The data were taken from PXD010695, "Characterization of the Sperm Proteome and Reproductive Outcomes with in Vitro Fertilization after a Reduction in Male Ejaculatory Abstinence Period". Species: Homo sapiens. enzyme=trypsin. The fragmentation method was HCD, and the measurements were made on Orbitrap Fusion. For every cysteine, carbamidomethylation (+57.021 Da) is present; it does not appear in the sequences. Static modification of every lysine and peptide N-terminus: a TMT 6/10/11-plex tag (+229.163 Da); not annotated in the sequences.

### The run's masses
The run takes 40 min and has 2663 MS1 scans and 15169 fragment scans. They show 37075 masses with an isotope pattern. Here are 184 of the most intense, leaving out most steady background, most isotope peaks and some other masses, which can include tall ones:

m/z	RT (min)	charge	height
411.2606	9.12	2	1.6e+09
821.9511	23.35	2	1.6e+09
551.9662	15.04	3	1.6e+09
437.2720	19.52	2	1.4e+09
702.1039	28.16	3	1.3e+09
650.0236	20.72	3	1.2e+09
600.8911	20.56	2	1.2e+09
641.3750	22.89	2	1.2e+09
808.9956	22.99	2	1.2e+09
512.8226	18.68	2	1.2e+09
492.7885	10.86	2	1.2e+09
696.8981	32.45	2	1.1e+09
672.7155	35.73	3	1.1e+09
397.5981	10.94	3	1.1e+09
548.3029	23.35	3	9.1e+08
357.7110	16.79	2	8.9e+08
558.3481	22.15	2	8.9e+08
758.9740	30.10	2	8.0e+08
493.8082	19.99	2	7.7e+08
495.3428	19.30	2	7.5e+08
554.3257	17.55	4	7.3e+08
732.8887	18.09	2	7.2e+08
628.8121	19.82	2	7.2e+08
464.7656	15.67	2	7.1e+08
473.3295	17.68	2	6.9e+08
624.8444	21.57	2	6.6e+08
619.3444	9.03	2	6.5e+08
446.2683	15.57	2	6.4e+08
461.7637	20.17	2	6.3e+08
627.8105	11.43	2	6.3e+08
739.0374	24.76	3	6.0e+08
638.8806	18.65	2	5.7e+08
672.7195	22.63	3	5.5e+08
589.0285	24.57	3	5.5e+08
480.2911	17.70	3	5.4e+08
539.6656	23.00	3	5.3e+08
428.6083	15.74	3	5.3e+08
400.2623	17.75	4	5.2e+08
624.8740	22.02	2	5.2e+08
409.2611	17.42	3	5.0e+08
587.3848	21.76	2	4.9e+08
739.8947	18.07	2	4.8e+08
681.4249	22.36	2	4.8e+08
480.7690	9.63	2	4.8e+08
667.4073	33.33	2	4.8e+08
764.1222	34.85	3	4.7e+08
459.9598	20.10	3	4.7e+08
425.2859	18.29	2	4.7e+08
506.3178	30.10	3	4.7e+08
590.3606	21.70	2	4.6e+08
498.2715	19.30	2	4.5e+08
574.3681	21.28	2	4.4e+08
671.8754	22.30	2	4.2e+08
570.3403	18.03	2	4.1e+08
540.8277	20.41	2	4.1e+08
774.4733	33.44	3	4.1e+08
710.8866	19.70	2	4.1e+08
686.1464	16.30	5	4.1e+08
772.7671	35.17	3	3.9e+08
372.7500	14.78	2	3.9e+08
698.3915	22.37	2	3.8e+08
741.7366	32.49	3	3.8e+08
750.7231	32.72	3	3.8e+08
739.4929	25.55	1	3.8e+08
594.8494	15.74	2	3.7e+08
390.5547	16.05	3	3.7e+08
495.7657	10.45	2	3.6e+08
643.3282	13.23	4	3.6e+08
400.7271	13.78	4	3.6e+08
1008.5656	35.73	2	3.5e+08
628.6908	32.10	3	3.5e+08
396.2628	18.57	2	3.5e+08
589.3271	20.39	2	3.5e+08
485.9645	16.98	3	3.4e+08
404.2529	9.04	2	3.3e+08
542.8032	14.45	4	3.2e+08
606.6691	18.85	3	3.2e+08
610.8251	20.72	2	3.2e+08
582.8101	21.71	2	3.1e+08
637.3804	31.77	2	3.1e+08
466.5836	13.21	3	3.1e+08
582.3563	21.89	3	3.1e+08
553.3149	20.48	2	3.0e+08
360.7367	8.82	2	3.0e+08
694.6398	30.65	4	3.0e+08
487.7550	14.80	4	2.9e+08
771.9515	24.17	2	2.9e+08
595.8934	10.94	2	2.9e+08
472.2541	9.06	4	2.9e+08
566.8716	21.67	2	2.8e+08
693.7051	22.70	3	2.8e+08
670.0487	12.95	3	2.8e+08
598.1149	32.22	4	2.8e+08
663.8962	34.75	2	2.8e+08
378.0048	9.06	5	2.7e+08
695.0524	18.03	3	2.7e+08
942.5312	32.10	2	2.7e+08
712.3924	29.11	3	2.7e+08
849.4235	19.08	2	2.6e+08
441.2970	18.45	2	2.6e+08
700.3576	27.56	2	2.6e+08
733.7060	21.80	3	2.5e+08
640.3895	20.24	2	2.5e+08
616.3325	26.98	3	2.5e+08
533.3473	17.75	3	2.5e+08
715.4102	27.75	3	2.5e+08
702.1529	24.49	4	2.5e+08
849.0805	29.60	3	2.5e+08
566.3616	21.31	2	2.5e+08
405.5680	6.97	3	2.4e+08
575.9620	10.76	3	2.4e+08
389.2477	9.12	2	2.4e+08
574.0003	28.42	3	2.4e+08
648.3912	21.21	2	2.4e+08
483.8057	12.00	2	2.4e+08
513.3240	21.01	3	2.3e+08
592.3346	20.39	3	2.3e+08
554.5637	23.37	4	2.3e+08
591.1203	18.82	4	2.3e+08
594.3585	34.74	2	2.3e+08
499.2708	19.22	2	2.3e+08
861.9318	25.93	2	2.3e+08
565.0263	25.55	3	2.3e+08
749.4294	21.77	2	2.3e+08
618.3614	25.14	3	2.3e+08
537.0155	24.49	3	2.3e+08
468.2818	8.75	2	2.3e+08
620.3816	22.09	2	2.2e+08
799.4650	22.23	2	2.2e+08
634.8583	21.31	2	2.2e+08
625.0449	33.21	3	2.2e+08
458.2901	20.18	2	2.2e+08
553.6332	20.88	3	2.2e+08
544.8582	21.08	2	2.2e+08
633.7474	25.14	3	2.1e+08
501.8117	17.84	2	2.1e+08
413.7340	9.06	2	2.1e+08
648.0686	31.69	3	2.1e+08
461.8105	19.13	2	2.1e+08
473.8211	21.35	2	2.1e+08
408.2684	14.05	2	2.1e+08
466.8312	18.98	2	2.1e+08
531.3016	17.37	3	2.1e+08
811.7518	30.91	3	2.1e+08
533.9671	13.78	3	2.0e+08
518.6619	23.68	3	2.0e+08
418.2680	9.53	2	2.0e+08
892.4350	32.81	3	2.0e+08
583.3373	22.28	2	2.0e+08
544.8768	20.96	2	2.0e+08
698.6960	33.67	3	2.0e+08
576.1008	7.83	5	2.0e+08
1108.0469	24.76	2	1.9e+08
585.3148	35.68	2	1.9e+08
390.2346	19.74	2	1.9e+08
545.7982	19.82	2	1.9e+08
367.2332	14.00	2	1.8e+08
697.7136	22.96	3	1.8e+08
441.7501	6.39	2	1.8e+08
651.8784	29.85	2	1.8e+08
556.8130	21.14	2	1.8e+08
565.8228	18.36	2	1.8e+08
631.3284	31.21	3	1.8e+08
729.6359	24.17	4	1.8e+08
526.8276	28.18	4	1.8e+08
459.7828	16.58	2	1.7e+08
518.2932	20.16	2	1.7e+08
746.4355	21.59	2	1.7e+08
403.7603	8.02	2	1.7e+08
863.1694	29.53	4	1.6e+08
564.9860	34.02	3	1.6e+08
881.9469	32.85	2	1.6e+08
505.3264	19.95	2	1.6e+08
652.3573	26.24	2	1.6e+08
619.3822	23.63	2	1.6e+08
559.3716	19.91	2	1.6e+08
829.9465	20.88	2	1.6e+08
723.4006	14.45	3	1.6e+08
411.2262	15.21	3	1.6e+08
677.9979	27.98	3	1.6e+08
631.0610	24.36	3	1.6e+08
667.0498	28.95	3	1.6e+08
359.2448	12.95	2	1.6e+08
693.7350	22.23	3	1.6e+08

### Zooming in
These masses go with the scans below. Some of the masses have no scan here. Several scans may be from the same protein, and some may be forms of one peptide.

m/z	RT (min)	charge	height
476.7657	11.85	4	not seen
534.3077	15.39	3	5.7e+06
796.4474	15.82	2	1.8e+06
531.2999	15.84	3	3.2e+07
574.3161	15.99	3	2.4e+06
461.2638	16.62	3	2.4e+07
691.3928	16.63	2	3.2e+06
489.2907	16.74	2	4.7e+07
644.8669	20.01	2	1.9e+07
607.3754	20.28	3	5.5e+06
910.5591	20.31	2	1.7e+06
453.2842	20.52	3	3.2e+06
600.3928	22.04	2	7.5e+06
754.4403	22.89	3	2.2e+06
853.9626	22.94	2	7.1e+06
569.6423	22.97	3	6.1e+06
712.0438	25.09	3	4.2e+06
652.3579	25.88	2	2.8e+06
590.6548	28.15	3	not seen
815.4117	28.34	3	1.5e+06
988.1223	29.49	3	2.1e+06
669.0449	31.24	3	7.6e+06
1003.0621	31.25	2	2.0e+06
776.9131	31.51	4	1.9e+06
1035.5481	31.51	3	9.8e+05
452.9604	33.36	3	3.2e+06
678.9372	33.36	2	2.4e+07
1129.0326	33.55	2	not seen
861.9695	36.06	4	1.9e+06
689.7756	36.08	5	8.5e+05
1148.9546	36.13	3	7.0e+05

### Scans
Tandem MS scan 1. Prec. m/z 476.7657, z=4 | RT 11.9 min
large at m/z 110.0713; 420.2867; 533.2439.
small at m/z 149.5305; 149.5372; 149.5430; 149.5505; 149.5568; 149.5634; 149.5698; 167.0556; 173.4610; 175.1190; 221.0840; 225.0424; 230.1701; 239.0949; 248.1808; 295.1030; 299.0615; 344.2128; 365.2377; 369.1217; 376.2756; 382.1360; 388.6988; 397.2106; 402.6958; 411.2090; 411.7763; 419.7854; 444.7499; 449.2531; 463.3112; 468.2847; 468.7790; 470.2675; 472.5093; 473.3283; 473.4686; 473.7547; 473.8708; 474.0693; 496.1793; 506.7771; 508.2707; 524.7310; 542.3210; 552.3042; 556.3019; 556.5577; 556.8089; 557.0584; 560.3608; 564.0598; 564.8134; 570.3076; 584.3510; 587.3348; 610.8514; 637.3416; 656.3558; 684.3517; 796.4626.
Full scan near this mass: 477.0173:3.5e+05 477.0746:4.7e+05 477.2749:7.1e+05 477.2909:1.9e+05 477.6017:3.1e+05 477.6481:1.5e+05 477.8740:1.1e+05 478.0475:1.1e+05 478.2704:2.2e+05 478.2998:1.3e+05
Potential peptides:
#1 NPENHEDPPLKR (0.99)
Protein: tRNA (guanine(37)-N(1))-methyltransferase (TRMT5, Q32P41)
What each peak is: 420.2867 (y5^2); 110.0713 (imm(H)); 533.2439 (b7^2); 230.1701 (cleaved tag); 684.3517 (b4); 344.2128 (b1); 175.1190 (y1); 524.7310 (b7-17^2); 570.3076 (b3); 542.3210 (y7^2); 472.5093 (parent-17^4); 656.3558 (a4); 411.2090 (b5^2); 411.7763 (y5-17^2); 402.6958 (b5-17^2); 610.8514 (y8^2); 496.1793 (internal NHED); 382.1360 (internal HED)

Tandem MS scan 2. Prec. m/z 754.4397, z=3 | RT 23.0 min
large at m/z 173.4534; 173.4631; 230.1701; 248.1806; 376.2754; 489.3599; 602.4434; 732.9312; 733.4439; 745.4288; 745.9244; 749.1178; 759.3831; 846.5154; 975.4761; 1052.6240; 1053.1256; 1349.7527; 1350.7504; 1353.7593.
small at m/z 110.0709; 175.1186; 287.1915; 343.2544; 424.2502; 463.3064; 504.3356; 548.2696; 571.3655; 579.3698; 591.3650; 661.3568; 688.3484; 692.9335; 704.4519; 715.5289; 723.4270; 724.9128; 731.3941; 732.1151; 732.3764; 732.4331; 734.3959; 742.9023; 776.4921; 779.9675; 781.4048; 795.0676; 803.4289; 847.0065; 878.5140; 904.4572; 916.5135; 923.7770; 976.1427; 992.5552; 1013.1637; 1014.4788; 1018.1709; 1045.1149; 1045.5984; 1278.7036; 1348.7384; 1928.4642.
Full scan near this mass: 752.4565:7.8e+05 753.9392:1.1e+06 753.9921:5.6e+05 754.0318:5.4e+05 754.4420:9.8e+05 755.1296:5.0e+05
Potential peptides: unidentified
Seems to contain ions of: GCTLAALGASK, 2+, precursor 753.94. Ions: 376.2754 (y1); 463.3064 (y2); 548.2696 (b3); 591.3650 (y4); 661.3568 (b4); 704.4519 (y5); 803.4289 (b6); 916.5135 (b7)

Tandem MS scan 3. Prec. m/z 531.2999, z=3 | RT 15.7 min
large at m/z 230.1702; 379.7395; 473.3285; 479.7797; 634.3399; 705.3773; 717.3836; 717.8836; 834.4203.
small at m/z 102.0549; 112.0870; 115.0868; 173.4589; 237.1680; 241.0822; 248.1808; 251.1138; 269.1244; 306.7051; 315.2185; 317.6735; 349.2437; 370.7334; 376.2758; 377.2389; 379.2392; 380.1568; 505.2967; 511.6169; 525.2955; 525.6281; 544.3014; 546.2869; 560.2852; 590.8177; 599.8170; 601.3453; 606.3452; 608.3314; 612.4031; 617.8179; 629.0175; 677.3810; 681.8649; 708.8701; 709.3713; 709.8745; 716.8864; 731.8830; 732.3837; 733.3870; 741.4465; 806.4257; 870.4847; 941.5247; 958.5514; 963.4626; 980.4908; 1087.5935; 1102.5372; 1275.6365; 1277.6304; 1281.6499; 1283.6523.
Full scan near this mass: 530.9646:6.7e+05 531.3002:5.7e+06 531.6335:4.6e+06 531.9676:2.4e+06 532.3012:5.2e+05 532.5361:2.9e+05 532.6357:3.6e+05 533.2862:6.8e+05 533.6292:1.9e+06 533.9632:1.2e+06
Potential peptides:
#1 FQEAEERPK (0.99)
Protein: Heat shock protein 105 kDa (HSPH1, Q92598)
What each peak is: 379.7395 (y4^2); 473.3285 (y2); 834.4203 (b5); 634.3399 (b3); 479.7797 (y6^2); 230.1702 (cleaved tag); 705.3773 (b4); 560.2852 (b7^2); 315.2185 (y3^2); 608.3314 (y8^2); 376.2758 (y1); 505.2967 (b2); 237.1680 (y2^2); 963.4626 (b6); 806.4257 (a5); 377.2389 (b1); 102.0549 (imm(E)); 612.4031 (y3-17); 606.3452 (a3); 741.4465 (y4-17); 525.6281 (parent-17^3); 370.7334 (y4-18^2); 306.7051 (y3-17^2); 544.3014 (y7^2); 349.2437 (a1); 525.2955 (parent-18^3); 870.4847 (y5-17); 1102.5372 (b7-17); 112.0870 (imm(R-17)); 677.3810 (a4); 1087.5935 (y7); 958.5514 (y6); 941.5247 (y6-17)

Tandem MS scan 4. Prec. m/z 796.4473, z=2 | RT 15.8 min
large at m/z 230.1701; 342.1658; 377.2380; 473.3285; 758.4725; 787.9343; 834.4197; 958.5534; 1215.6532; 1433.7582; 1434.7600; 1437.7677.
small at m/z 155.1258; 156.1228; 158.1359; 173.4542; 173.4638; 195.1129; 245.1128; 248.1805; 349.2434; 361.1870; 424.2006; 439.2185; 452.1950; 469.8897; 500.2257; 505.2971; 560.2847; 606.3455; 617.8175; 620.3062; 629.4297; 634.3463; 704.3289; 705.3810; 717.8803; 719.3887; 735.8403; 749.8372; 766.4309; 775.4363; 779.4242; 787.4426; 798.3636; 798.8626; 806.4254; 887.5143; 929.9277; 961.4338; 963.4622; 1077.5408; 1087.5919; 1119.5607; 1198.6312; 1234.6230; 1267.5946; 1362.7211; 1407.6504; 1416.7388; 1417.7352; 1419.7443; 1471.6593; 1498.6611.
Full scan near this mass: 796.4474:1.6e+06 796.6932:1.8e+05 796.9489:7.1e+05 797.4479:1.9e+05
The same neutral mass as scan 3, in a different charge state and at about the same time. Shared peaks include scan 3's b3, b4, b5, b6, b7^2, y2, y6 and y7.
Potential peptides:
#1 FQEAEERPK (0.99)
Protein: Heat shock protein 105 kDa (HSPH1, Q92598)
What each peak is: 787.9343 (parent-17^2); 230.1701 (cleaved tag); 473.3285 (y2); 758.4725 (y4); 834.4197 (b5); 1215.6532 (y8); 377.2380 (b1); 958.5534 (y6); 634.3463 (b3); 629.4297 (y3); 963.4622 (b6); 505.2971 (b2); 1087.5919 (y7); 1119.5607 (b7); 349.2434 (a1); 787.4426 (parent-18^2); 560.2847 (b7^2); 1198.6312 (y8-17); 887.5143 (y5); 705.3810 (b4); 806.4254 (a5); 606.3455 (a3)

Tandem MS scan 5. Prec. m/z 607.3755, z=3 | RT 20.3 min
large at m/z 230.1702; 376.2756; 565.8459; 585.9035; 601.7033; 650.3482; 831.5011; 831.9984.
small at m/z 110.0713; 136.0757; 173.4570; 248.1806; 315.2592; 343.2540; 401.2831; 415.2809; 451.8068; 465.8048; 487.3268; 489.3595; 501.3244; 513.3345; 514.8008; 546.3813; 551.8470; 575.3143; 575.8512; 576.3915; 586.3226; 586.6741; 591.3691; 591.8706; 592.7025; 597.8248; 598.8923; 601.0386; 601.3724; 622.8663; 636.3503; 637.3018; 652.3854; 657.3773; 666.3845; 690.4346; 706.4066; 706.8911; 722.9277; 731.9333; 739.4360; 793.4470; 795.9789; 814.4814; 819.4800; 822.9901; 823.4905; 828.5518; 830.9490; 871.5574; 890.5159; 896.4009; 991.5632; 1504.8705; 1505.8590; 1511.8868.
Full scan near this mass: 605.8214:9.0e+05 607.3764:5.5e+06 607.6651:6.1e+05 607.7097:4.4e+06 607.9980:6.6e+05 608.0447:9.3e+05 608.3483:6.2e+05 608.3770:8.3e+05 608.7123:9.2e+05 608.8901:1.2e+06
Potential peptides:
#1 LKETAENSLK (0.99)
Protein: Heat shock protein 105 kDa (HSPH1, Q92598)
What each peak is: 230.1702 (cleaved tag); 376.2756 (y1); 601.7033 (parent-17^3); 565.8459 (b6^2); 601.3724 (parent-18^3); 343.2540 (b1); 690.4346 (y4); 622.8663 (b7^2); 489.3595 (y2); 415.2809 (b3^2); 666.3845 (b8^2); 576.3915 (y3); 465.8048 (b4^2); 501.3244 (b5^2); 819.4800 (y5); 991.5632 (y7); 739.4360 (y9^2); 315.2592 (a1); 890.5159 (y6); 722.9277 (b9^2); 657.3773 (b8-18^2)

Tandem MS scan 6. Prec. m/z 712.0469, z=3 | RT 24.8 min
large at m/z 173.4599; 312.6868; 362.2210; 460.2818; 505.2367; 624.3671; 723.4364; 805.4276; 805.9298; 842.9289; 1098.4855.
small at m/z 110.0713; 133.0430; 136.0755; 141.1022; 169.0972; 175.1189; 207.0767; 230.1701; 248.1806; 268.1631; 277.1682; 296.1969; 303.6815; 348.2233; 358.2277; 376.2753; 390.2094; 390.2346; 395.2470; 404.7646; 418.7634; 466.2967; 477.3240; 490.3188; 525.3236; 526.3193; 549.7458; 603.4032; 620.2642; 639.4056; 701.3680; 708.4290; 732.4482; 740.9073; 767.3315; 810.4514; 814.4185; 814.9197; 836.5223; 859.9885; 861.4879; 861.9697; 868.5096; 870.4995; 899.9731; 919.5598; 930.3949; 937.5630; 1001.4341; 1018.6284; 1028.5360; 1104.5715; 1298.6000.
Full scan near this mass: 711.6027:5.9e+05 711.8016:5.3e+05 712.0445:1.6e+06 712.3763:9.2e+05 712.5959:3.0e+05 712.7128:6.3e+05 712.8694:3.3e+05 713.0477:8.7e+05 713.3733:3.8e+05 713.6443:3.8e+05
Potential peptides:
#1 VHSAVITVPAYFN[Deamidated]DSQR (0.99)
Protein: Heat shock-related 70 kDa protein 2 (HSPA2, P54652)
What each peak is: 1098.4855 (y9); 460.2818 (b7-18^2); 362.2210 (b5^2); 312.6868 (b4^2); 723.4364 (b5); 624.3671 (b4); 505.2367 (y4); 930.3949 (y7); 390.2094 (y3); 230.1701 (cleaved tag); 919.5598 (b7-18); 767.3315 (y6); 303.6815 (b4-18^2); 1001.4341 (y8); 620.2642 (y5); 169.0972 (internal PA); 836.5223 (b6); 277.1682 (b3^2); 937.5630 (b7); 110.0713 (imm(H)); 418.7634 (b6^2); 175.1189 (y1); 1018.6284 (b8-18); 136.0755 (imm(Y)); 141.1022 (internal PA-28); 268.1631 (b3-18^2); 549.7458 (y9^2); 1298.6000 (y11); 466.2967 (b2)

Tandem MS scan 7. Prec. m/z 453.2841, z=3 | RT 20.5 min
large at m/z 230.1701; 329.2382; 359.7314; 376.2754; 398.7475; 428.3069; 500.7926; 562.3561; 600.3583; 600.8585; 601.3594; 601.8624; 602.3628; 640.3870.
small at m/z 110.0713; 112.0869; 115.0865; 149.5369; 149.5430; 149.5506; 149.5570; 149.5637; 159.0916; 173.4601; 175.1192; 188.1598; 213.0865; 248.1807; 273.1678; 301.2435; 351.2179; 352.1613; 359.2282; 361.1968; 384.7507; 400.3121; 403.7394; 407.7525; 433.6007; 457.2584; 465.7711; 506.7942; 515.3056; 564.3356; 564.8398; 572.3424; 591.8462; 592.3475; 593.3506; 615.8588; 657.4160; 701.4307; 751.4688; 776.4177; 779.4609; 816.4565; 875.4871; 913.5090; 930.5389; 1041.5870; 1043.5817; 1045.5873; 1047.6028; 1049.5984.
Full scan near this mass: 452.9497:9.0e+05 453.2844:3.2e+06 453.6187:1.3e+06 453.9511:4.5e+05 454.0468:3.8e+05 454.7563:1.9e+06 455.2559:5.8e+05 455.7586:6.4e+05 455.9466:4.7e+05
Potential peptides:
#1 VVPDRWK (0.99)
Protein: RIB43A-like with coiled-coils protein 2 (RIBC2, Q9H4K1)
What each peak is: 428.3069 (b2); 359.7314 (y3^2); 376.2754 (y1); 230.1701 (cleaved tag); 640.3870 (b4); 562.3561 (y2); 329.2382 (b1); 398.7475 (b5^2); 159.0916 (imm(W)); 515.3056 (y6^2); 465.7711 (y5^2); 273.1678 (y2-17^2); 301.2435 (a1); 779.4609 (b5-17); 351.2179 (y3-17^2); 913.5090 (y5-17); 930.5389 (y5); 457.2584 (y5-17^2); 816.4565 (y4-17); 701.4307 (y3-17); 400.3121 (a2); 112.0869 (imm(R-17)); 213.0865 (internal PD); 506.7942 (y6-17^2)

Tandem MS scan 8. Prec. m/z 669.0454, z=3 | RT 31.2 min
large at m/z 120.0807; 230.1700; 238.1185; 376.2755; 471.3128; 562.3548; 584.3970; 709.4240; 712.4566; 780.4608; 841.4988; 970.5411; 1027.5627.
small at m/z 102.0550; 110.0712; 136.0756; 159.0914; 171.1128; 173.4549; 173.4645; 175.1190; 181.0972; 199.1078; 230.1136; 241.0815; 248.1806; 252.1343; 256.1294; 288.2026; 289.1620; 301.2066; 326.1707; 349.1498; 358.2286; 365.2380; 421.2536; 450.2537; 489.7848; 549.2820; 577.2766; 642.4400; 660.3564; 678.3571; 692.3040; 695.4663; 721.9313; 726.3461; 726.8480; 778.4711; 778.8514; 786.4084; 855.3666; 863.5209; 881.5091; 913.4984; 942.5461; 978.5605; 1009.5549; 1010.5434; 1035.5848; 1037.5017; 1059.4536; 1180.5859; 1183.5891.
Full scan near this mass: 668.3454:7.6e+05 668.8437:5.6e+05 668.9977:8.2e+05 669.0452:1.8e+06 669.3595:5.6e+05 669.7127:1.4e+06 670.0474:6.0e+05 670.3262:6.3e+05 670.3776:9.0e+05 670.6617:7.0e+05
Potential peptides:
#1 QILQEEGPTAFWK (0.99)
Protein: Mitochondrial thiamine pyrophosphate carrier (SLC25A19, Q9HC21)
What each peak is: 562.3548 (y2); 709.4240 (y3); 376.2755 (y1); 1027.5627 (b7); 970.5411 (b6); 584.3970 (b3); 712.4566 (b4); 841.4988 (b5); 471.3128 (b2); 780.4608 (y4); 230.1700 (cleaved tag); 238.1185 (internal GPT-18); 120.0807 (imm(F)); 181.0972 (internal PT-18); 358.2286 (b1); 881.5091 (y5); 102.0550 (imm(E)); 978.5605 (y6); 171.1128 (internal PT-28); 1035.5848 (y7); 1009.5549 (b7-18); 942.5461 (a6); 159.0914 (imm(W)); 1010.5434 (b7-17); 489.7848 (y6^2); 199.1078 (internal PT); 256.1294 (internal GPT)

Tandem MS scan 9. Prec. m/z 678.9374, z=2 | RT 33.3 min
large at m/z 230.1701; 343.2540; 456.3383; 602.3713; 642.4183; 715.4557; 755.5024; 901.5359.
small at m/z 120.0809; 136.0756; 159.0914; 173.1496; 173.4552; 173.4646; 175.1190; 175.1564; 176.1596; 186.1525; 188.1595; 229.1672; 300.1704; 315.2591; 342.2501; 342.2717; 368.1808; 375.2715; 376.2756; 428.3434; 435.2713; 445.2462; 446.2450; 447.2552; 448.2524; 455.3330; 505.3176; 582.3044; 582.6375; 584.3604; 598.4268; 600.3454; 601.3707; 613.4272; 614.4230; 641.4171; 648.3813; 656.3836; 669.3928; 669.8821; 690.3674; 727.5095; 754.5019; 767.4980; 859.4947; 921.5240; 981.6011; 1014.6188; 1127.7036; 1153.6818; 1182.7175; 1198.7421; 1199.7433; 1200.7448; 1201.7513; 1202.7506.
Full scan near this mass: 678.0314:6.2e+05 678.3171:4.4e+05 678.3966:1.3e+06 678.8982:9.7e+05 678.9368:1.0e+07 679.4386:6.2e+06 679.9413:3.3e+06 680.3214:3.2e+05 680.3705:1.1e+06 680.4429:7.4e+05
Potential peptides:
#1 LLWLPEK (0.99)
Protein: Cilia- and flagella-associated protein 107 (CFAP107, Q8N1D5)
What each peak is: 602.3713 (y3); 642.4183 (b3); 456.3383 (b2); 755.5024 (b4); 343.2540 (b1); 230.1701 (cleaved tag); 715.4557 (y4); 901.5359 (y5); 376.2756 (y1); 1014.6188 (y6); 315.2591 (a1); 614.4230 (a3); 428.3434 (a2); 727.5095 (a4); 981.6011 (b6); 505.3176 (y2); 300.1704 (internal LW); 584.3604 (y3-18); 159.0914 (imm(W))

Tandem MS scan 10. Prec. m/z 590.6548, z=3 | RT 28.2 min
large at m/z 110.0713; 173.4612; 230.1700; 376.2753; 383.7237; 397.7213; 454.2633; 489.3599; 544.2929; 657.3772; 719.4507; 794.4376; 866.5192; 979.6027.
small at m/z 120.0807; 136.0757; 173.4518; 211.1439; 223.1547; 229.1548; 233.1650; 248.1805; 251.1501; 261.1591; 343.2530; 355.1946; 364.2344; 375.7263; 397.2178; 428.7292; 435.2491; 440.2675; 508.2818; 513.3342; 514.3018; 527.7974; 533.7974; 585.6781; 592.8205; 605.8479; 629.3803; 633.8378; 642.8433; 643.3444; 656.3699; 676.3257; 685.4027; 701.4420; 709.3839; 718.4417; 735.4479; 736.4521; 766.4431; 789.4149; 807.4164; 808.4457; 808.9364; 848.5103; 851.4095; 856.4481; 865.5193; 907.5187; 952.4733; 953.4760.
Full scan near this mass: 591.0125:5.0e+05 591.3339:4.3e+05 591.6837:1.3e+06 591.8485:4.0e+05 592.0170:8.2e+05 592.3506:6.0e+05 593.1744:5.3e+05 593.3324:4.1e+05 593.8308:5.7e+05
Potential peptides: unknown

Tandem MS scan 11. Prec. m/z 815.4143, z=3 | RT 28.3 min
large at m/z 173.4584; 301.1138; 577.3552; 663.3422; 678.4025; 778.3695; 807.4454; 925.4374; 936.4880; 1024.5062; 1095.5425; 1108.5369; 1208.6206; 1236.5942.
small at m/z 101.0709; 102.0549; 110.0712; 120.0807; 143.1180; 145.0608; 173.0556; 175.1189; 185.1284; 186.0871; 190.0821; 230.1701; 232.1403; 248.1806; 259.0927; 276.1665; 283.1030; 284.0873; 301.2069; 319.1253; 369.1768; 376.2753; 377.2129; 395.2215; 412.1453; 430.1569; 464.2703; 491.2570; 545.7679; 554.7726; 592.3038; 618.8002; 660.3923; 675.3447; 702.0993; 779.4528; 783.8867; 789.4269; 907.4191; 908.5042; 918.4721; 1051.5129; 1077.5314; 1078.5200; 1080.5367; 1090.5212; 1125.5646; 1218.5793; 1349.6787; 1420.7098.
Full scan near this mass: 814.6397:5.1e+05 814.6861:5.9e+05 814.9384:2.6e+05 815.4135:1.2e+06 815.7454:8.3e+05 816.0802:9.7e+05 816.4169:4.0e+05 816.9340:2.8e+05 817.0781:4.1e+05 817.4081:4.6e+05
Potential peptides:
#1 AYLTEEN[Deamidated]GQIAVFDATNTTR (0.99)
Protein: 6-phosphofructo-2-kinase/fructose-2,6-bisphosphatase 2 (PFKFB2, O60825)
What each peak is: 925.4374 (y8); 1095.5425 (y10); 936.4880 (b6); 807.4454 (b5); 1024.5062 (y9); 1236.5942 (b9); 663.3422 (y6); 778.3695 (y7); 678.4025 (b4); 577.3552 (b3); 1108.5369 (b8); 1208.6206 (y11); 301.1138 (internal N[Deamidated]GQ); 464.2703 (b2); 1051.5129 (b7); 230.1701 (cleaved tag); 175.1189 (y1); 1218.5793 (b9-18); 120.0807 (imm(F)); 592.3038 (y5); 430.1569 (internal EN[Deamidated]GQ); 101.0709 (imm(Q)); 660.3923 (b4-18); 102.0549 (imm(E)); 491.2570 (y4); 301.2069 (b1); 173.0556 (internal N[Deamidated]G); 779.4528 (a5); 789.4269 (b5-18); 1420.7098 (b11); 145.0608 (internal N[Deamidated]G-28); 185.1284 (internal IA); 1349.6787 (b10); 259.0927 (internal EE); 1090.5212 (b8-18); 1078.5200 (y10-17); 276.1665 (y2); 1080.5367 (a8); 377.2129 (y3); 1077.5314 (y10-18); 907.4191 (y8-18); 918.4721 (b6-18); 186.0871 (internal GQ)

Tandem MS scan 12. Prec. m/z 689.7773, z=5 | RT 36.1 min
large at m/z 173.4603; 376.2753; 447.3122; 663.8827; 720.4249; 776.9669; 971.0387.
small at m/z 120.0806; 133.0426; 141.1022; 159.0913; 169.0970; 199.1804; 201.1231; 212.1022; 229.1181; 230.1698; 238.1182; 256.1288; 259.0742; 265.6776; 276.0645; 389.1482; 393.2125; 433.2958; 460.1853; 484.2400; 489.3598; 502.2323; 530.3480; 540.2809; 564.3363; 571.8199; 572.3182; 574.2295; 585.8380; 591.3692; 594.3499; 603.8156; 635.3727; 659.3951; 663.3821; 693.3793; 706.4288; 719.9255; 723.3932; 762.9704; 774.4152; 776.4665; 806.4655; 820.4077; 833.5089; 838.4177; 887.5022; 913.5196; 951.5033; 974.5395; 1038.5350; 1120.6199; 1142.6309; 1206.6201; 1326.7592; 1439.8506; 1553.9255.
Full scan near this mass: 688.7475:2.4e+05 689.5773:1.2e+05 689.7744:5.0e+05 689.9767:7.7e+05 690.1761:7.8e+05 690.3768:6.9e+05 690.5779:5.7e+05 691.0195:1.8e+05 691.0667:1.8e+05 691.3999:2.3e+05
Potential peptides:
#1 LGRPTLSSEVGIIICDIANPASLDEM[Oxidation]AK (0.99)
Protein: Saccharopine dehydrogenase-like oxidoreductase (SCCPDH, Q8NBX0)
What each peak is: 663.8827 (b11^2); 720.4249 (b12^2); 776.9669 (b13^2); 376.2753 (y1); 447.3122 (y2); 971.0387 (b16^2); 603.8156 (y9^2); 389.1482 (internal ICD); 585.8380 (b9^2); 838.4177 (y5); 1206.6201 (y9); 276.0645 (internal CD); 1326.7592 (b11); 1038.5350 (y7); 833.5089 (b14^2); 723.3932 (y4); 1142.6309 (y9-64); 594.3499 (y3); 774.4152 (y5-64); 635.3727 (b10^2); 659.3951 (y4-64); 974.5395 (y7-64); 230.1698 (cleaved tag); 951.5033 (y6); 530.3480 (y3-64); 484.2400 (internal PASLD); 1439.8506 (b12); 201.1231 (internal LS); 133.0426 (imm(C(cam))); 169.0970 (internal PA); 460.1853 (internal CDIA); 502.2323 (internal IICD); 256.1288 (internal PAS); 887.5022 (y6-64); 572.3182 (y9-64^2 isotope); 229.1181 (internal EV); 238.1182 (internal PAS-18); 571.8199 (y9-64^2); 212.1022 (internal NP); 820.4077 (y5-18); 141.1022 (internal PA-28); 913.5196 (b15^2)

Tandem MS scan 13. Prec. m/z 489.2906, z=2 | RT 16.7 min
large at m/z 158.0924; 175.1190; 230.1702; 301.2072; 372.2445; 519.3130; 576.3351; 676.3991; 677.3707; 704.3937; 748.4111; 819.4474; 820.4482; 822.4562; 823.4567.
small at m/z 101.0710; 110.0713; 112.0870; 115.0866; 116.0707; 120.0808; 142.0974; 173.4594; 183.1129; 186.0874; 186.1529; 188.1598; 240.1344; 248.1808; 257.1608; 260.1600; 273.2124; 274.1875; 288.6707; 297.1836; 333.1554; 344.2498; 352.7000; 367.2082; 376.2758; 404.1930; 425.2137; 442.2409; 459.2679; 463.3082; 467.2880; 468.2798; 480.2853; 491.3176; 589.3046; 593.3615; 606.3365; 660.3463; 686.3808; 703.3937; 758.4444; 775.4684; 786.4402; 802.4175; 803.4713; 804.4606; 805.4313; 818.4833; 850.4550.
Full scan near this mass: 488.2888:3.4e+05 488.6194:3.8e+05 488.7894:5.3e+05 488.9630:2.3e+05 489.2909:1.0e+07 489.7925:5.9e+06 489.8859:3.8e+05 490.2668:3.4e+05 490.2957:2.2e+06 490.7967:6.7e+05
Potential peptides:
#1 AAFGQVR (0.99)
Protein: Mitochondrial thiamine pyrophosphate carrier (SLC25A19, Q9HC21)
What each peak is: 704.3937 (b5); 175.1190 (y1); 576.3351 (b4); 230.1702 (cleaved tag); 519.3130 (b3); 677.3707 (y6); 372.2445 (b2); 301.2072 (b1); 676.3991 (a5); 158.0924 (y1-17); 257.1608 (y2-17); 606.3365 (y5); 273.2124 (a1); 480.2853 (parent-18^2); 459.2679 (y4); 186.0874 (internal GQ); 491.3176 (a3); 120.0808 (imm(F)); 101.0710 (imm(Q)); 112.0870 (imm(R-17)); 344.2498 (a2); 274.1875 (y2); 589.3046 (y5-17); 333.1554 (internal FGQ); 442.2409 (y4-17); 786.4402 (b6-17); 404.1930 (internal AFGQ); 686.3808 (b5-18); 660.3463 (y6-17)

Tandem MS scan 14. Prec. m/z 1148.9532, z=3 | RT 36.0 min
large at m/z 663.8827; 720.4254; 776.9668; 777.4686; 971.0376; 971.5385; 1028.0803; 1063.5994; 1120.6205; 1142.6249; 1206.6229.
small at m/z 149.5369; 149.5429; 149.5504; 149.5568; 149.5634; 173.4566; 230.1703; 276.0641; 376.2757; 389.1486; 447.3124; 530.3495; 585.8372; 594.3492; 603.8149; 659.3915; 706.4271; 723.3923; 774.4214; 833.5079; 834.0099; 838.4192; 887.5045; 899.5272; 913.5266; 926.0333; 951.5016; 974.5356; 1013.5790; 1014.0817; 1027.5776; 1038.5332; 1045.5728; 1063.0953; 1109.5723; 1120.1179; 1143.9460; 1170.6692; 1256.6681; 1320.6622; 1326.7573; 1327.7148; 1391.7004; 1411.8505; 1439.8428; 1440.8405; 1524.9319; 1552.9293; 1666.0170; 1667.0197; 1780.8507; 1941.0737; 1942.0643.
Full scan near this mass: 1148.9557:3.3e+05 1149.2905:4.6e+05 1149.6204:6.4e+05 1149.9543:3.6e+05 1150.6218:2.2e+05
Same neutral mass as scan 12, in a different charge state and at about the same time. Shared peaks include scan 12's y2, y3, y4, y5, y6, y7, y9 and y9^2.
Potential peptides:
#1 LGRPTLSSEVGIIICDIANPASLDEM[Oxidation]AK (0.99)
Protein: Saccharopine dehydrogenase-like oxidoreductase (SCCPDH, Q8NBX0)
What each peak is: 971.5385 (b16^2 isotope); 971.0376 (b16^2); 720.4254 (b12^2); 777.4686 (b13^2 isotope); 776.9668 (b13^2); 1206.6229 (y9); 1142.6249 (y9-64); 1120.6205 (b19^2 isotope); 663.8827 (b11^2); 1063.5994 (b18^2 isotope); 1028.0803 (b17^2 isotope); 834.0099 (b14^2 isotope); 1120.1179 (b19^2); 833.5079 (b14^2); 1038.5332 (y7); 1027.5776 (b17^2); 838.4192 (y5); 974.5356 (y7-64); 1063.0953 (b18^2); 1440.8405 (b12 isotope); 1439.8428 (b12); 1552.9293 (b13); 376.2757 (y1); 1256.6681 (y10-64); 1320.6622 (y10); 447.3124 (y2); 603.8149 (y9^2); 774.4214 (y5-64); 659.3915 (y4-64); 1326.7573 (b11); 723.3923 (y4); 1170.6692 (b9); 389.1486 (internal ICD); 1667.0197 (b14 isotope); 1411.8505 (a12); 1391.7004 (y11); 230.1703 (cleaved tag); 530.3495 (y3-64); 951.5016 (y6); 887.5045 (y6-64); 1045.5728 (y8-64); 594.3492 (y3); 585.8372 (b9^2); 1942.0643 (b16 isotope); 1109.5723 (y8); 913.5266 (b15^2); 1666.0170 (b14); 276.0641 (internal CD); 1524.9319 (a13); 1941.0737 (b16)

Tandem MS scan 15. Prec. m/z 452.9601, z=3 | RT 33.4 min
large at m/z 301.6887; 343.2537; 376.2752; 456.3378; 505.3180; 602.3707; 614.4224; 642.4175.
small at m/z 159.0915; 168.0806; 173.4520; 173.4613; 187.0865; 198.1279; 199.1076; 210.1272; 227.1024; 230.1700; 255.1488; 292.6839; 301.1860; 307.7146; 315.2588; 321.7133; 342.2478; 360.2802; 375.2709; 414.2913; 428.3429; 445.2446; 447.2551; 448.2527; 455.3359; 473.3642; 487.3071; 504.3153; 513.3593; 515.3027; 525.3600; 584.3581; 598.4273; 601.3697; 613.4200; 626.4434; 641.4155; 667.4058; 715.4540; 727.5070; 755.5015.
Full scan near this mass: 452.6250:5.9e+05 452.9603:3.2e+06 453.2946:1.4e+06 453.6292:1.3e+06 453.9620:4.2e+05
Same neutral mass as scan 9, in a different charge state and at about the same time. Shared peaks include scan 9's b1, b2, b3, b4, y1, y2, y3 and y4.
Potential peptides:
#1 LLWLPEK (0.99)
Protein: Cilia- and flagella-associated protein 107 (CFAP107, Q8N1D5)
What each peak is: 602.3707 (y3); 456.3378 (b2); 642.4175 (b3); 505.3180 (y2); 376.2752 (y1); 301.6887 (y3^2); 343.2537 (b1); 614.4224 (a3); 159.0915 (imm(W)); 230.1700 (cleaved tag); 755.5015 (b4); 315.2588 (a1); 199.1076 (internal PE-28); 428.3429 (a2); 487.3071 (y2-18); 227.1024 (internal PE); 727.5070 (a4); 292.6839 (y3-18^2); 584.3581 (y3-18); 715.4540 (y4)

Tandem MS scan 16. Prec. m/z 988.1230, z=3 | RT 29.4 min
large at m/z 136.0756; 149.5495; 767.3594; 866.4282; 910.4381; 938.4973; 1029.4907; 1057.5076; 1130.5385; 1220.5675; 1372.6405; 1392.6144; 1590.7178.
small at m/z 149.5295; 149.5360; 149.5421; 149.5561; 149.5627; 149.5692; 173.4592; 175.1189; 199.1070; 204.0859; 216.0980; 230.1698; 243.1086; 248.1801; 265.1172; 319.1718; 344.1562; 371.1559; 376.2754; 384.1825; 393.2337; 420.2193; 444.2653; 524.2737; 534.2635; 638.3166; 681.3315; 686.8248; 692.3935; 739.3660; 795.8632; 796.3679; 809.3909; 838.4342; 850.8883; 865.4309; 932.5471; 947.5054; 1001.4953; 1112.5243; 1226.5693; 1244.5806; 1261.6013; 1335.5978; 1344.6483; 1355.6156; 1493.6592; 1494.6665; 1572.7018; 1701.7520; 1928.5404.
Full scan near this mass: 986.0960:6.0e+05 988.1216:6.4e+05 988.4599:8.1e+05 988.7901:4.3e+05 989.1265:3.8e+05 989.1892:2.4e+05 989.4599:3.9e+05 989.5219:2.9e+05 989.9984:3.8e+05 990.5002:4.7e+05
Potential peptides:
#1 YMNEVYTNQPTGDYFTQFNTGSR (0.99)
Protein: RIB43A-like with coiled-coils protein 2 (RIBC2, Q9H4K1)
What each peak is: 866.4282 (b5); 767.3594 (b4); 1590.7178 (y14); 1029.4907 (b6); 910.4381 (y8); 1220.5675 (y10); 1057.5076 (y9); 136.0756 (imm(Y)); 1372.6405 (b9); 1130.5385 (b7); 1392.6144 (y12); 681.3315 (y6); 1244.5806 (b8); 638.3166 (b3); 809.3909 (y7); 534.2635 (y5); 838.4342 (a5); 371.1559 (internal PTGD); 230.1698 (cleaved tag); 1494.6665 (y13 isotope); 1335.5978 (y11); 216.0980 (internal TN); 1493.6592 (y13); 1112.5243 (b7-18); 1572.7018 (y14-18); 739.3660 (a4); 524.2737 (b2); 393.2337 (b1); 420.2193 (y4); 1001.4953 (a6); 175.1189 (y1); 1355.6156 (b9-17); 243.1086 (internal NQ); 344.1562 (internal TNQ); 319.1718 (y3); 796.3679 (y14^2 isotope); 265.1172 (internal YT); 795.8632 (y14^2); 1226.5693 (b8-18); 199.1070 (internal PT); 850.8883 (y15-18^2); 1344.6483 (a9); 1701.7520 (y15-17)

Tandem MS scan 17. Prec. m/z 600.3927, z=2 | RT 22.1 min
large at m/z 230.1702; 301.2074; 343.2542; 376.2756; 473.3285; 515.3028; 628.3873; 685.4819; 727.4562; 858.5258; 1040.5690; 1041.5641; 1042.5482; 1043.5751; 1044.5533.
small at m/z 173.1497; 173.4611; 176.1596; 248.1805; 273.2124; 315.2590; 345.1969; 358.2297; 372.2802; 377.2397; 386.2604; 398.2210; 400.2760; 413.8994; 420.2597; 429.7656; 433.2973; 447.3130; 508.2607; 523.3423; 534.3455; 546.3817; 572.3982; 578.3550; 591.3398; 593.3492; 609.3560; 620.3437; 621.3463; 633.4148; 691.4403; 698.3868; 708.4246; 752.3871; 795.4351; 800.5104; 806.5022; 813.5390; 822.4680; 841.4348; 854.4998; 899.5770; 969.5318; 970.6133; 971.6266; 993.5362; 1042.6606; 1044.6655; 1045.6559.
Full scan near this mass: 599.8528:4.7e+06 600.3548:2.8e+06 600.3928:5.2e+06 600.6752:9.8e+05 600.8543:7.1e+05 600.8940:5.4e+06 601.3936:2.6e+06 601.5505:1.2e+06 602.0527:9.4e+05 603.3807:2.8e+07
Potential peptides:
#1 AVDIVPK (0.99)
Protein: Radial spoke head protein 6 homolog A (RSPH6A, Q9H0K4)
What each peak is: 473.3285 (y2); 230.1702 (cleaved tag); 515.3028 (b3); 727.4562 (b5); 628.3873 (b4); 376.2756 (y1); 301.2074 (b1); 685.4819 (y4); 572.3982 (y3); 400.2760 (b2); 800.5104 (y5); 273.2124 (a1); 899.5770 (y6); 372.2802 (a2); 806.5022 (b6-18)

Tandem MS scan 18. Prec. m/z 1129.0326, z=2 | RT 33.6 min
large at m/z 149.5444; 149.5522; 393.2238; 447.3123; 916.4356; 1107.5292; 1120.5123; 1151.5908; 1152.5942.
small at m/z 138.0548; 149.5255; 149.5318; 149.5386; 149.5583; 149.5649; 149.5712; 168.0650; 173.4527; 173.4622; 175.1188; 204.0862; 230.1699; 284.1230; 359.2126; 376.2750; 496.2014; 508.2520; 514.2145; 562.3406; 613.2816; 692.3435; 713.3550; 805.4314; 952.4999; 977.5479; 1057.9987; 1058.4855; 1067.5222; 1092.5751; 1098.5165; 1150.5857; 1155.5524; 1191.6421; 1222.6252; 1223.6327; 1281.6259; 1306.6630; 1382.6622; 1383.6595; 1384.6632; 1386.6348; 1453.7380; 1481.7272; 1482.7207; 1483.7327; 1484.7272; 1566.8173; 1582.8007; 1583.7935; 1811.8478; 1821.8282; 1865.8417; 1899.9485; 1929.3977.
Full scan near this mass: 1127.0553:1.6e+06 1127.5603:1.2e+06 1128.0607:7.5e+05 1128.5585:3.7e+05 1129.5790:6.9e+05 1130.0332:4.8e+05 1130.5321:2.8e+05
Potential peptides: no confident match

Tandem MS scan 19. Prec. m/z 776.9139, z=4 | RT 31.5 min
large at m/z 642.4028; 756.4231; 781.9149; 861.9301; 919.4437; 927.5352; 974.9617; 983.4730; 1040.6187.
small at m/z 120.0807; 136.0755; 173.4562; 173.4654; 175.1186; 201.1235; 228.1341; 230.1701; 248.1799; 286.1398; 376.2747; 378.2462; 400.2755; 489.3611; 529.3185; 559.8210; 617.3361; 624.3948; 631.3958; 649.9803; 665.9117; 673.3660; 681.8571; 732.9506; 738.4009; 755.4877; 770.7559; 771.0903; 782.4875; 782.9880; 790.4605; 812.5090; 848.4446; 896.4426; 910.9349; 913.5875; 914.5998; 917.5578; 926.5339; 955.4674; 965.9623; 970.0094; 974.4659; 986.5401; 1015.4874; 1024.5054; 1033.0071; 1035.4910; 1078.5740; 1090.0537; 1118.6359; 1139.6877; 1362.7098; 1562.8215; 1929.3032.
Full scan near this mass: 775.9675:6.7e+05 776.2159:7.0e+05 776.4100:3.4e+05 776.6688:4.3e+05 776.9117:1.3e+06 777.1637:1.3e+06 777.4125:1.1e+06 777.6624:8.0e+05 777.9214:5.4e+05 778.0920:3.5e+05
Potential peptides:
#1 AVELLGDIVQN[Deamidated]CSLEDSQIEKER (0.98)
Protein: Cytochrome b-c1 complex subunit 1, mitochondrial (UQCRC1, P31930)
What each peak is: 927.5352 (b7); 919.4437 (y13^2); 983.4730 (y14^2); 974.9617 (y14-17^2); 642.4028 (b4); 861.9301 (y12^2); 1040.6187 (b8); 781.9149 (y11^2); 1033.0071 (y15^2); 559.8210 (y7^2); 529.3185 (b3); 755.4877 (b5); 974.4659 (y14-18^2); 681.8571 (y9^2); 1139.6877 (b9); 910.9349 (y13-17^2); 230.1701 (cleaved tag); 738.4009 (y10^2); 1118.6359 (y7); 286.1398 (internal LGD); 617.3361 (y8^2); 175.1186 (y1); 812.5090 (b6); 400.2755 (b2); 201.1235 (internal SL); 228.1341 (internal VQ); 1362.7098 (y9); 1562.8215 (y11); 790.4605 (y4); 624.3948 (b4-18)

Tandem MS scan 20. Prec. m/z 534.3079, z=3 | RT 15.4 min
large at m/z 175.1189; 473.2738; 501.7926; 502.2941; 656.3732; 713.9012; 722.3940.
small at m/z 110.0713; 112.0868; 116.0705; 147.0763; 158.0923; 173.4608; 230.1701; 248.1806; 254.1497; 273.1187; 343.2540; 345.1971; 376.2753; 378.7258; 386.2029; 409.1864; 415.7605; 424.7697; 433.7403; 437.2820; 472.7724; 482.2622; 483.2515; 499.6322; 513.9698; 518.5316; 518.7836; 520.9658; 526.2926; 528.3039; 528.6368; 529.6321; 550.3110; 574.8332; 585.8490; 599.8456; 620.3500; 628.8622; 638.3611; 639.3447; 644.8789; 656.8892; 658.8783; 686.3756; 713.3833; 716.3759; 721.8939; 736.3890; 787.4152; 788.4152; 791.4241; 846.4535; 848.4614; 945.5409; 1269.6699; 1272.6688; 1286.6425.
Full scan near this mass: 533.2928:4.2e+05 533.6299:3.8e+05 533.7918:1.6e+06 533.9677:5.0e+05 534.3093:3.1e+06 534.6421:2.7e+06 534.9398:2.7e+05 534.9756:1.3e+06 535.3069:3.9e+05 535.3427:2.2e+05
Potential peptides:
#1 N[Deamidated]QKDPGVLDR (0.99)
Protein: Protein S100-A11 (S100A11, P31949)
What each peak is: 473.2738 (b4^2); 656.3732 (y6); 175.1189 (y1); 502.2941 (y4); 713.9012 (b9^2); 599.8456 (b7^2); 550.3110 (b6^2); 230.1701 (cleaved tag); 345.1971 (b1); 628.8622 (y9^2); 528.6368 (parent-17^3); 273.1187 (y2-17); 158.0923 (y1-17); 482.2622 (internal PGVLD); 639.3447 (y6-17); 386.2029 (y7^2); 254.1497 (internal PGV); 528.3039 (parent-18^3); 638.3611 (y6-18); 112.0868 (imm(R-17)); 415.7605 (b3^2); 945.5409 (b4); 620.3500 (y9-17^2)

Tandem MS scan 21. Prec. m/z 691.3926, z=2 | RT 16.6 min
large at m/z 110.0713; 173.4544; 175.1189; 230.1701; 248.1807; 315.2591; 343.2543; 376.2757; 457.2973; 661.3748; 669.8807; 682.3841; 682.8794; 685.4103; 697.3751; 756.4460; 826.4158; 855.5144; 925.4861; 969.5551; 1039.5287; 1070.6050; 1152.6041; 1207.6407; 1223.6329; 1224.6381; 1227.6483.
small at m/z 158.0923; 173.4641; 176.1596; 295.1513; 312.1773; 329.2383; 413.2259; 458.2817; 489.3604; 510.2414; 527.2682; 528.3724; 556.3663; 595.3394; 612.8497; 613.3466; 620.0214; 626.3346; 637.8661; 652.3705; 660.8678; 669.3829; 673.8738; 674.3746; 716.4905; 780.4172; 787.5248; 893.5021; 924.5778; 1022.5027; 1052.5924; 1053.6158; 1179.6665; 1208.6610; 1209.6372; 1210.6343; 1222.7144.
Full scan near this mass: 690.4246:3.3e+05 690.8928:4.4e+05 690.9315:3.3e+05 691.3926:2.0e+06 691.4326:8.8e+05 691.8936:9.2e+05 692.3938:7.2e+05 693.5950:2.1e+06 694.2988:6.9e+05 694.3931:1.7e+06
Potential peptides:
#1 LNVEAVNTHR (0.99)
Protein: 6-phosphofructo-2-kinase/fructose-2,6-bisphosphatase 2 (PFKFB2, O60825) (or a close relative)
What each peak is: 230.1701 (cleaved tag); 682.8794 (parent-17^2); 175.1189 (y1); 1039.5287 (y9); 685.4103 (b4); 826.4158 (y7); 315.2591 (a1); 343.2543 (b1); 697.3751 (y6); 756.4460 (b5); 110.0713 (imm(H)); 457.2973 (b2); 969.5551 (b7); 1070.6050 (b8); 855.5144 (b6); 925.4861 (y8); 682.3841 (parent-18^2); 312.1773 (y2); 1022.5027 (y9-17); 556.3663 (b3); 528.3724 (a3); 295.1513 (y2-17); 510.2414 (y4-17); 158.0923 (y1-17); 413.2259 (y3); 1052.5924 (b8-18); 626.3346 (y5); 527.2682 (y4)

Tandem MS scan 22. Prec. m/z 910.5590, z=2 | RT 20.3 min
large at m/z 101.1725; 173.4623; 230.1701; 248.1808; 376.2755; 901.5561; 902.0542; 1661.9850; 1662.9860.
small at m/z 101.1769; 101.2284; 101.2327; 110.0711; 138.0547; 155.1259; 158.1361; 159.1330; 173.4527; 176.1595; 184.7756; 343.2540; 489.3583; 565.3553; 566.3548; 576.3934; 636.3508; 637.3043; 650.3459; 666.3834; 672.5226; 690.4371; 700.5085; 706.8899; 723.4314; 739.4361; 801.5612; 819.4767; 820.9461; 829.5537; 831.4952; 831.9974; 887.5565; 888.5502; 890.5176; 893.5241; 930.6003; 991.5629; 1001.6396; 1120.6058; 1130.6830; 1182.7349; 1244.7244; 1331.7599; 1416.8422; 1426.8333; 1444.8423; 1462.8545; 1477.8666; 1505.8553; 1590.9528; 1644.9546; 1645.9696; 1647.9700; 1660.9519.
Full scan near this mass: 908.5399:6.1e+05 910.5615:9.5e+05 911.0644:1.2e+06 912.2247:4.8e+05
Same neutral mass as scan 5, at another charge and at about the same time. Recurring here: scan 5's y1, y2, y3, y4, y5, y6, y7 and y9^2.
Potential peptides:
#1 LKETAENSLK (0.99)
Protein: Heat shock protein 105 kDa (HSPH1, Q92598)
What each peak is: 230.1701 (cleaved tag); 376.2755 (y1); 902.0542 (parent-17^2); 901.5561 (parent-18^2); 1130.6830 (b6); 991.5629 (y7); 739.4361 (y9^2); 1444.8423 (b9); 690.4371 (y4); 1120.6058 (y8); 1244.7244 (b7); 1331.7599 (b8); 890.5176 (y6); 829.5537 (b3); 700.5085 (b2); 1477.8666 (y9); 489.3583 (y2); 343.2540 (b1); 930.6003 (b4); 819.4767 (y5); 1001.6396 (b5); 576.3934 (y3); 1426.8333 (b9-18); 1416.8422 (a9); 801.5612 (a3); 672.5226 (a2); 666.3834 (b8^2)

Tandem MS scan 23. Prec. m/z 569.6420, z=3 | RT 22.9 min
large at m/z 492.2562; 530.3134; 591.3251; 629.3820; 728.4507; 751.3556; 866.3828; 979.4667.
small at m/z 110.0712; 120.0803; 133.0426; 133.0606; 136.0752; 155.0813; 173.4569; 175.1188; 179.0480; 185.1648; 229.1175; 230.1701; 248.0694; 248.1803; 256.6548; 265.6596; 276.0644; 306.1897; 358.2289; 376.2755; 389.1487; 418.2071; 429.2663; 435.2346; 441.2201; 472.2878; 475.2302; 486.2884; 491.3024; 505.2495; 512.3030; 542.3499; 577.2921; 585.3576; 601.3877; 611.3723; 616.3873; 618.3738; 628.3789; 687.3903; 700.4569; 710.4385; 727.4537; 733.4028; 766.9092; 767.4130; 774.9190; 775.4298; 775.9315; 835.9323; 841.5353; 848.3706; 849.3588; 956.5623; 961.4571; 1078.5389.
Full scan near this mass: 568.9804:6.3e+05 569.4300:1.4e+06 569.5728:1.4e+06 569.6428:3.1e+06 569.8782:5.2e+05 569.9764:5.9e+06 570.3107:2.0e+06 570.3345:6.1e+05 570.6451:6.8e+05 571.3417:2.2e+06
Potential peptides:
#1 QATVVLN[Deamidated]CVGPYR (0.99)
Protein: Saccharopine dehydrogenase-like oxidoreductase (SCCPDH, Q8NBX0)
What each peak is: 629.3820 (b4); 866.3828 (y7); 728.4507 (b5); 530.3134 (b3); 492.2562 (y4); 979.4667 (y8); 751.3556 (y6); 591.3251 (y5); 512.3030 (b3-18); 611.3723 (b4-18); 841.5353 (b6); 601.3877 (a4); 429.2663 (b2); 230.1701 (cleaved tag); 175.1188 (y1); 475.2302 (y4-17); 849.3588 (y7-17); 358.2289 (b1); 435.2346 (y3); 700.4569 (a5); 1078.5389 (y9); 276.0644 (internal N[Deamidated]C); 418.2071 (y3-17); 155.0813 (internal GP); 248.0694 (internal N[Deamidated]C-28); 133.0426 (imm(C(cam))); 389.1487 (internal LN[Deamidated]C); 136.0752 (imm(Y)); 956.5623 (b7); 710.4385 (b5-18); 229.1175 (internal LN[Deamidated])

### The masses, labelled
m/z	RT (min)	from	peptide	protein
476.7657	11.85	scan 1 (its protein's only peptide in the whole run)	NPENHEDPPLKR	TRMT5 (rests on one peptide)
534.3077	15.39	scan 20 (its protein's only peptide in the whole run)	N[Deamidated]QKDPGVLDR	S100A11 (rests on one peptide)
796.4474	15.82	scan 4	FQEAEERPK	HSPH1
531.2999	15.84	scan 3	FQEAEERPK	HSPH1
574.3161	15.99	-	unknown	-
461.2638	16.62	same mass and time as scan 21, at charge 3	LNVEAVNTHR	PFKFB2 (or a close relative)
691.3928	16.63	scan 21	LNVEAVNTHR	PFKFB2 (or a close relative)
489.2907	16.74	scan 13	AAFGQVR	SLC25A19
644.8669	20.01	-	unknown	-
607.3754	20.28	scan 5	LKETAENSLK	HSPH1
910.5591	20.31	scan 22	LKETAENSLK	HSPH1
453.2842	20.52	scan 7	VVPDRWK	RIBC2
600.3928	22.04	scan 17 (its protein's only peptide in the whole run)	AVDIVPK	RSPH6A (rests on one peptide)
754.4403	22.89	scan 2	unknown	-
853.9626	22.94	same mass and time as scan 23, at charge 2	QATVVLN[Deamidated]CVGPYR	SCCPDH
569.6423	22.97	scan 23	QATVVLN[Deamidated]CVGPYR	SCCPDH
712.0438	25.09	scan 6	VHSAVITVPAYFN[Deamidated]DSQR	HSPA2
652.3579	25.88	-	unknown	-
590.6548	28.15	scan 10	unknown	-
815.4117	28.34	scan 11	AYLTEEN[Deamidated]GQIAVFDATNTTR	PFKFB2
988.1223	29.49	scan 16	YMNEVYTNQPTGDYFTQFNTGSR	RIBC2
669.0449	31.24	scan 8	QILQEEGPTAFWK	SLC25A19
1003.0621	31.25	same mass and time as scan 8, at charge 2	QILQEEGPTAFWK	SLC25A19
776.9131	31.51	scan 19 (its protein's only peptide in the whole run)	AVELLGDIVQN[Deamidated]CSLEDSQIEKER	UQCRC1 (rests on one peptide)
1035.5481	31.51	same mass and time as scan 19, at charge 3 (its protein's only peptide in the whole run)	AVELLGDIVQN[Deamidated]CSLEDSQIEKER	UQCRC1 (rests on one peptide)
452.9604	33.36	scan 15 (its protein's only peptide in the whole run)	LLWLPEK	CFAP107 (rests on one peptide)
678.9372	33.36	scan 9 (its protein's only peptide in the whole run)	LLWLPEK	CFAP107 (rests on one peptide)
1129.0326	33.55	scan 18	unknown	-
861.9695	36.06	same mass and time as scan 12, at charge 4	LGRPTLSSEVGIIICDIANPASLDEM[Oxidation]AK	SCCPDH
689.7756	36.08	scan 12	LGRPTLSSEVGIIICDIANPASLDEM[Oxidation]AK	SCCPDH
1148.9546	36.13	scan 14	LGRPTLSSEVGIIICDIANPASLDEM[Oxidation]AK	SCCPDH

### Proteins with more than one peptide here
- Scans 3, 4, 5 and 22: 2 peptides of Heat shock protein 105 kDa (HSPH1, Q92598). These scans cover residues 125-134 and 706-714 of its 858 residues.
- Scans 7 and 16: 2 peptides of RIB43A-like with coiled-coils protein 2 (RIBC2, Q9H4K1). These scans cover residues 273-279 and 360-382 of its 382 residues.
- Scans 8 and 13: 2 peptides of Mitochondrial thiamine pyrophosphate carrier (SLC25A19, Q9HC21). These scans cover residues 68-80 and 254-260 of its 320 residues.
- Scans 11 and 21: 2 peptides of 6-phosphofructo-2-kinase/fructose-2,6-bisphosphatase 2 (PFKFB2, O60825). These scans cover residues 115-134 and 437-446 of its 505 residues. 1 of the peptides could also come from a close relative.
- Scans 12, 14 and 23: 2 peptides of Saccharopine dehydrogenase-like oxidoreductase (SCCPDH, Q8NBX0). These scans cover residues 63-103 of its 429 residues.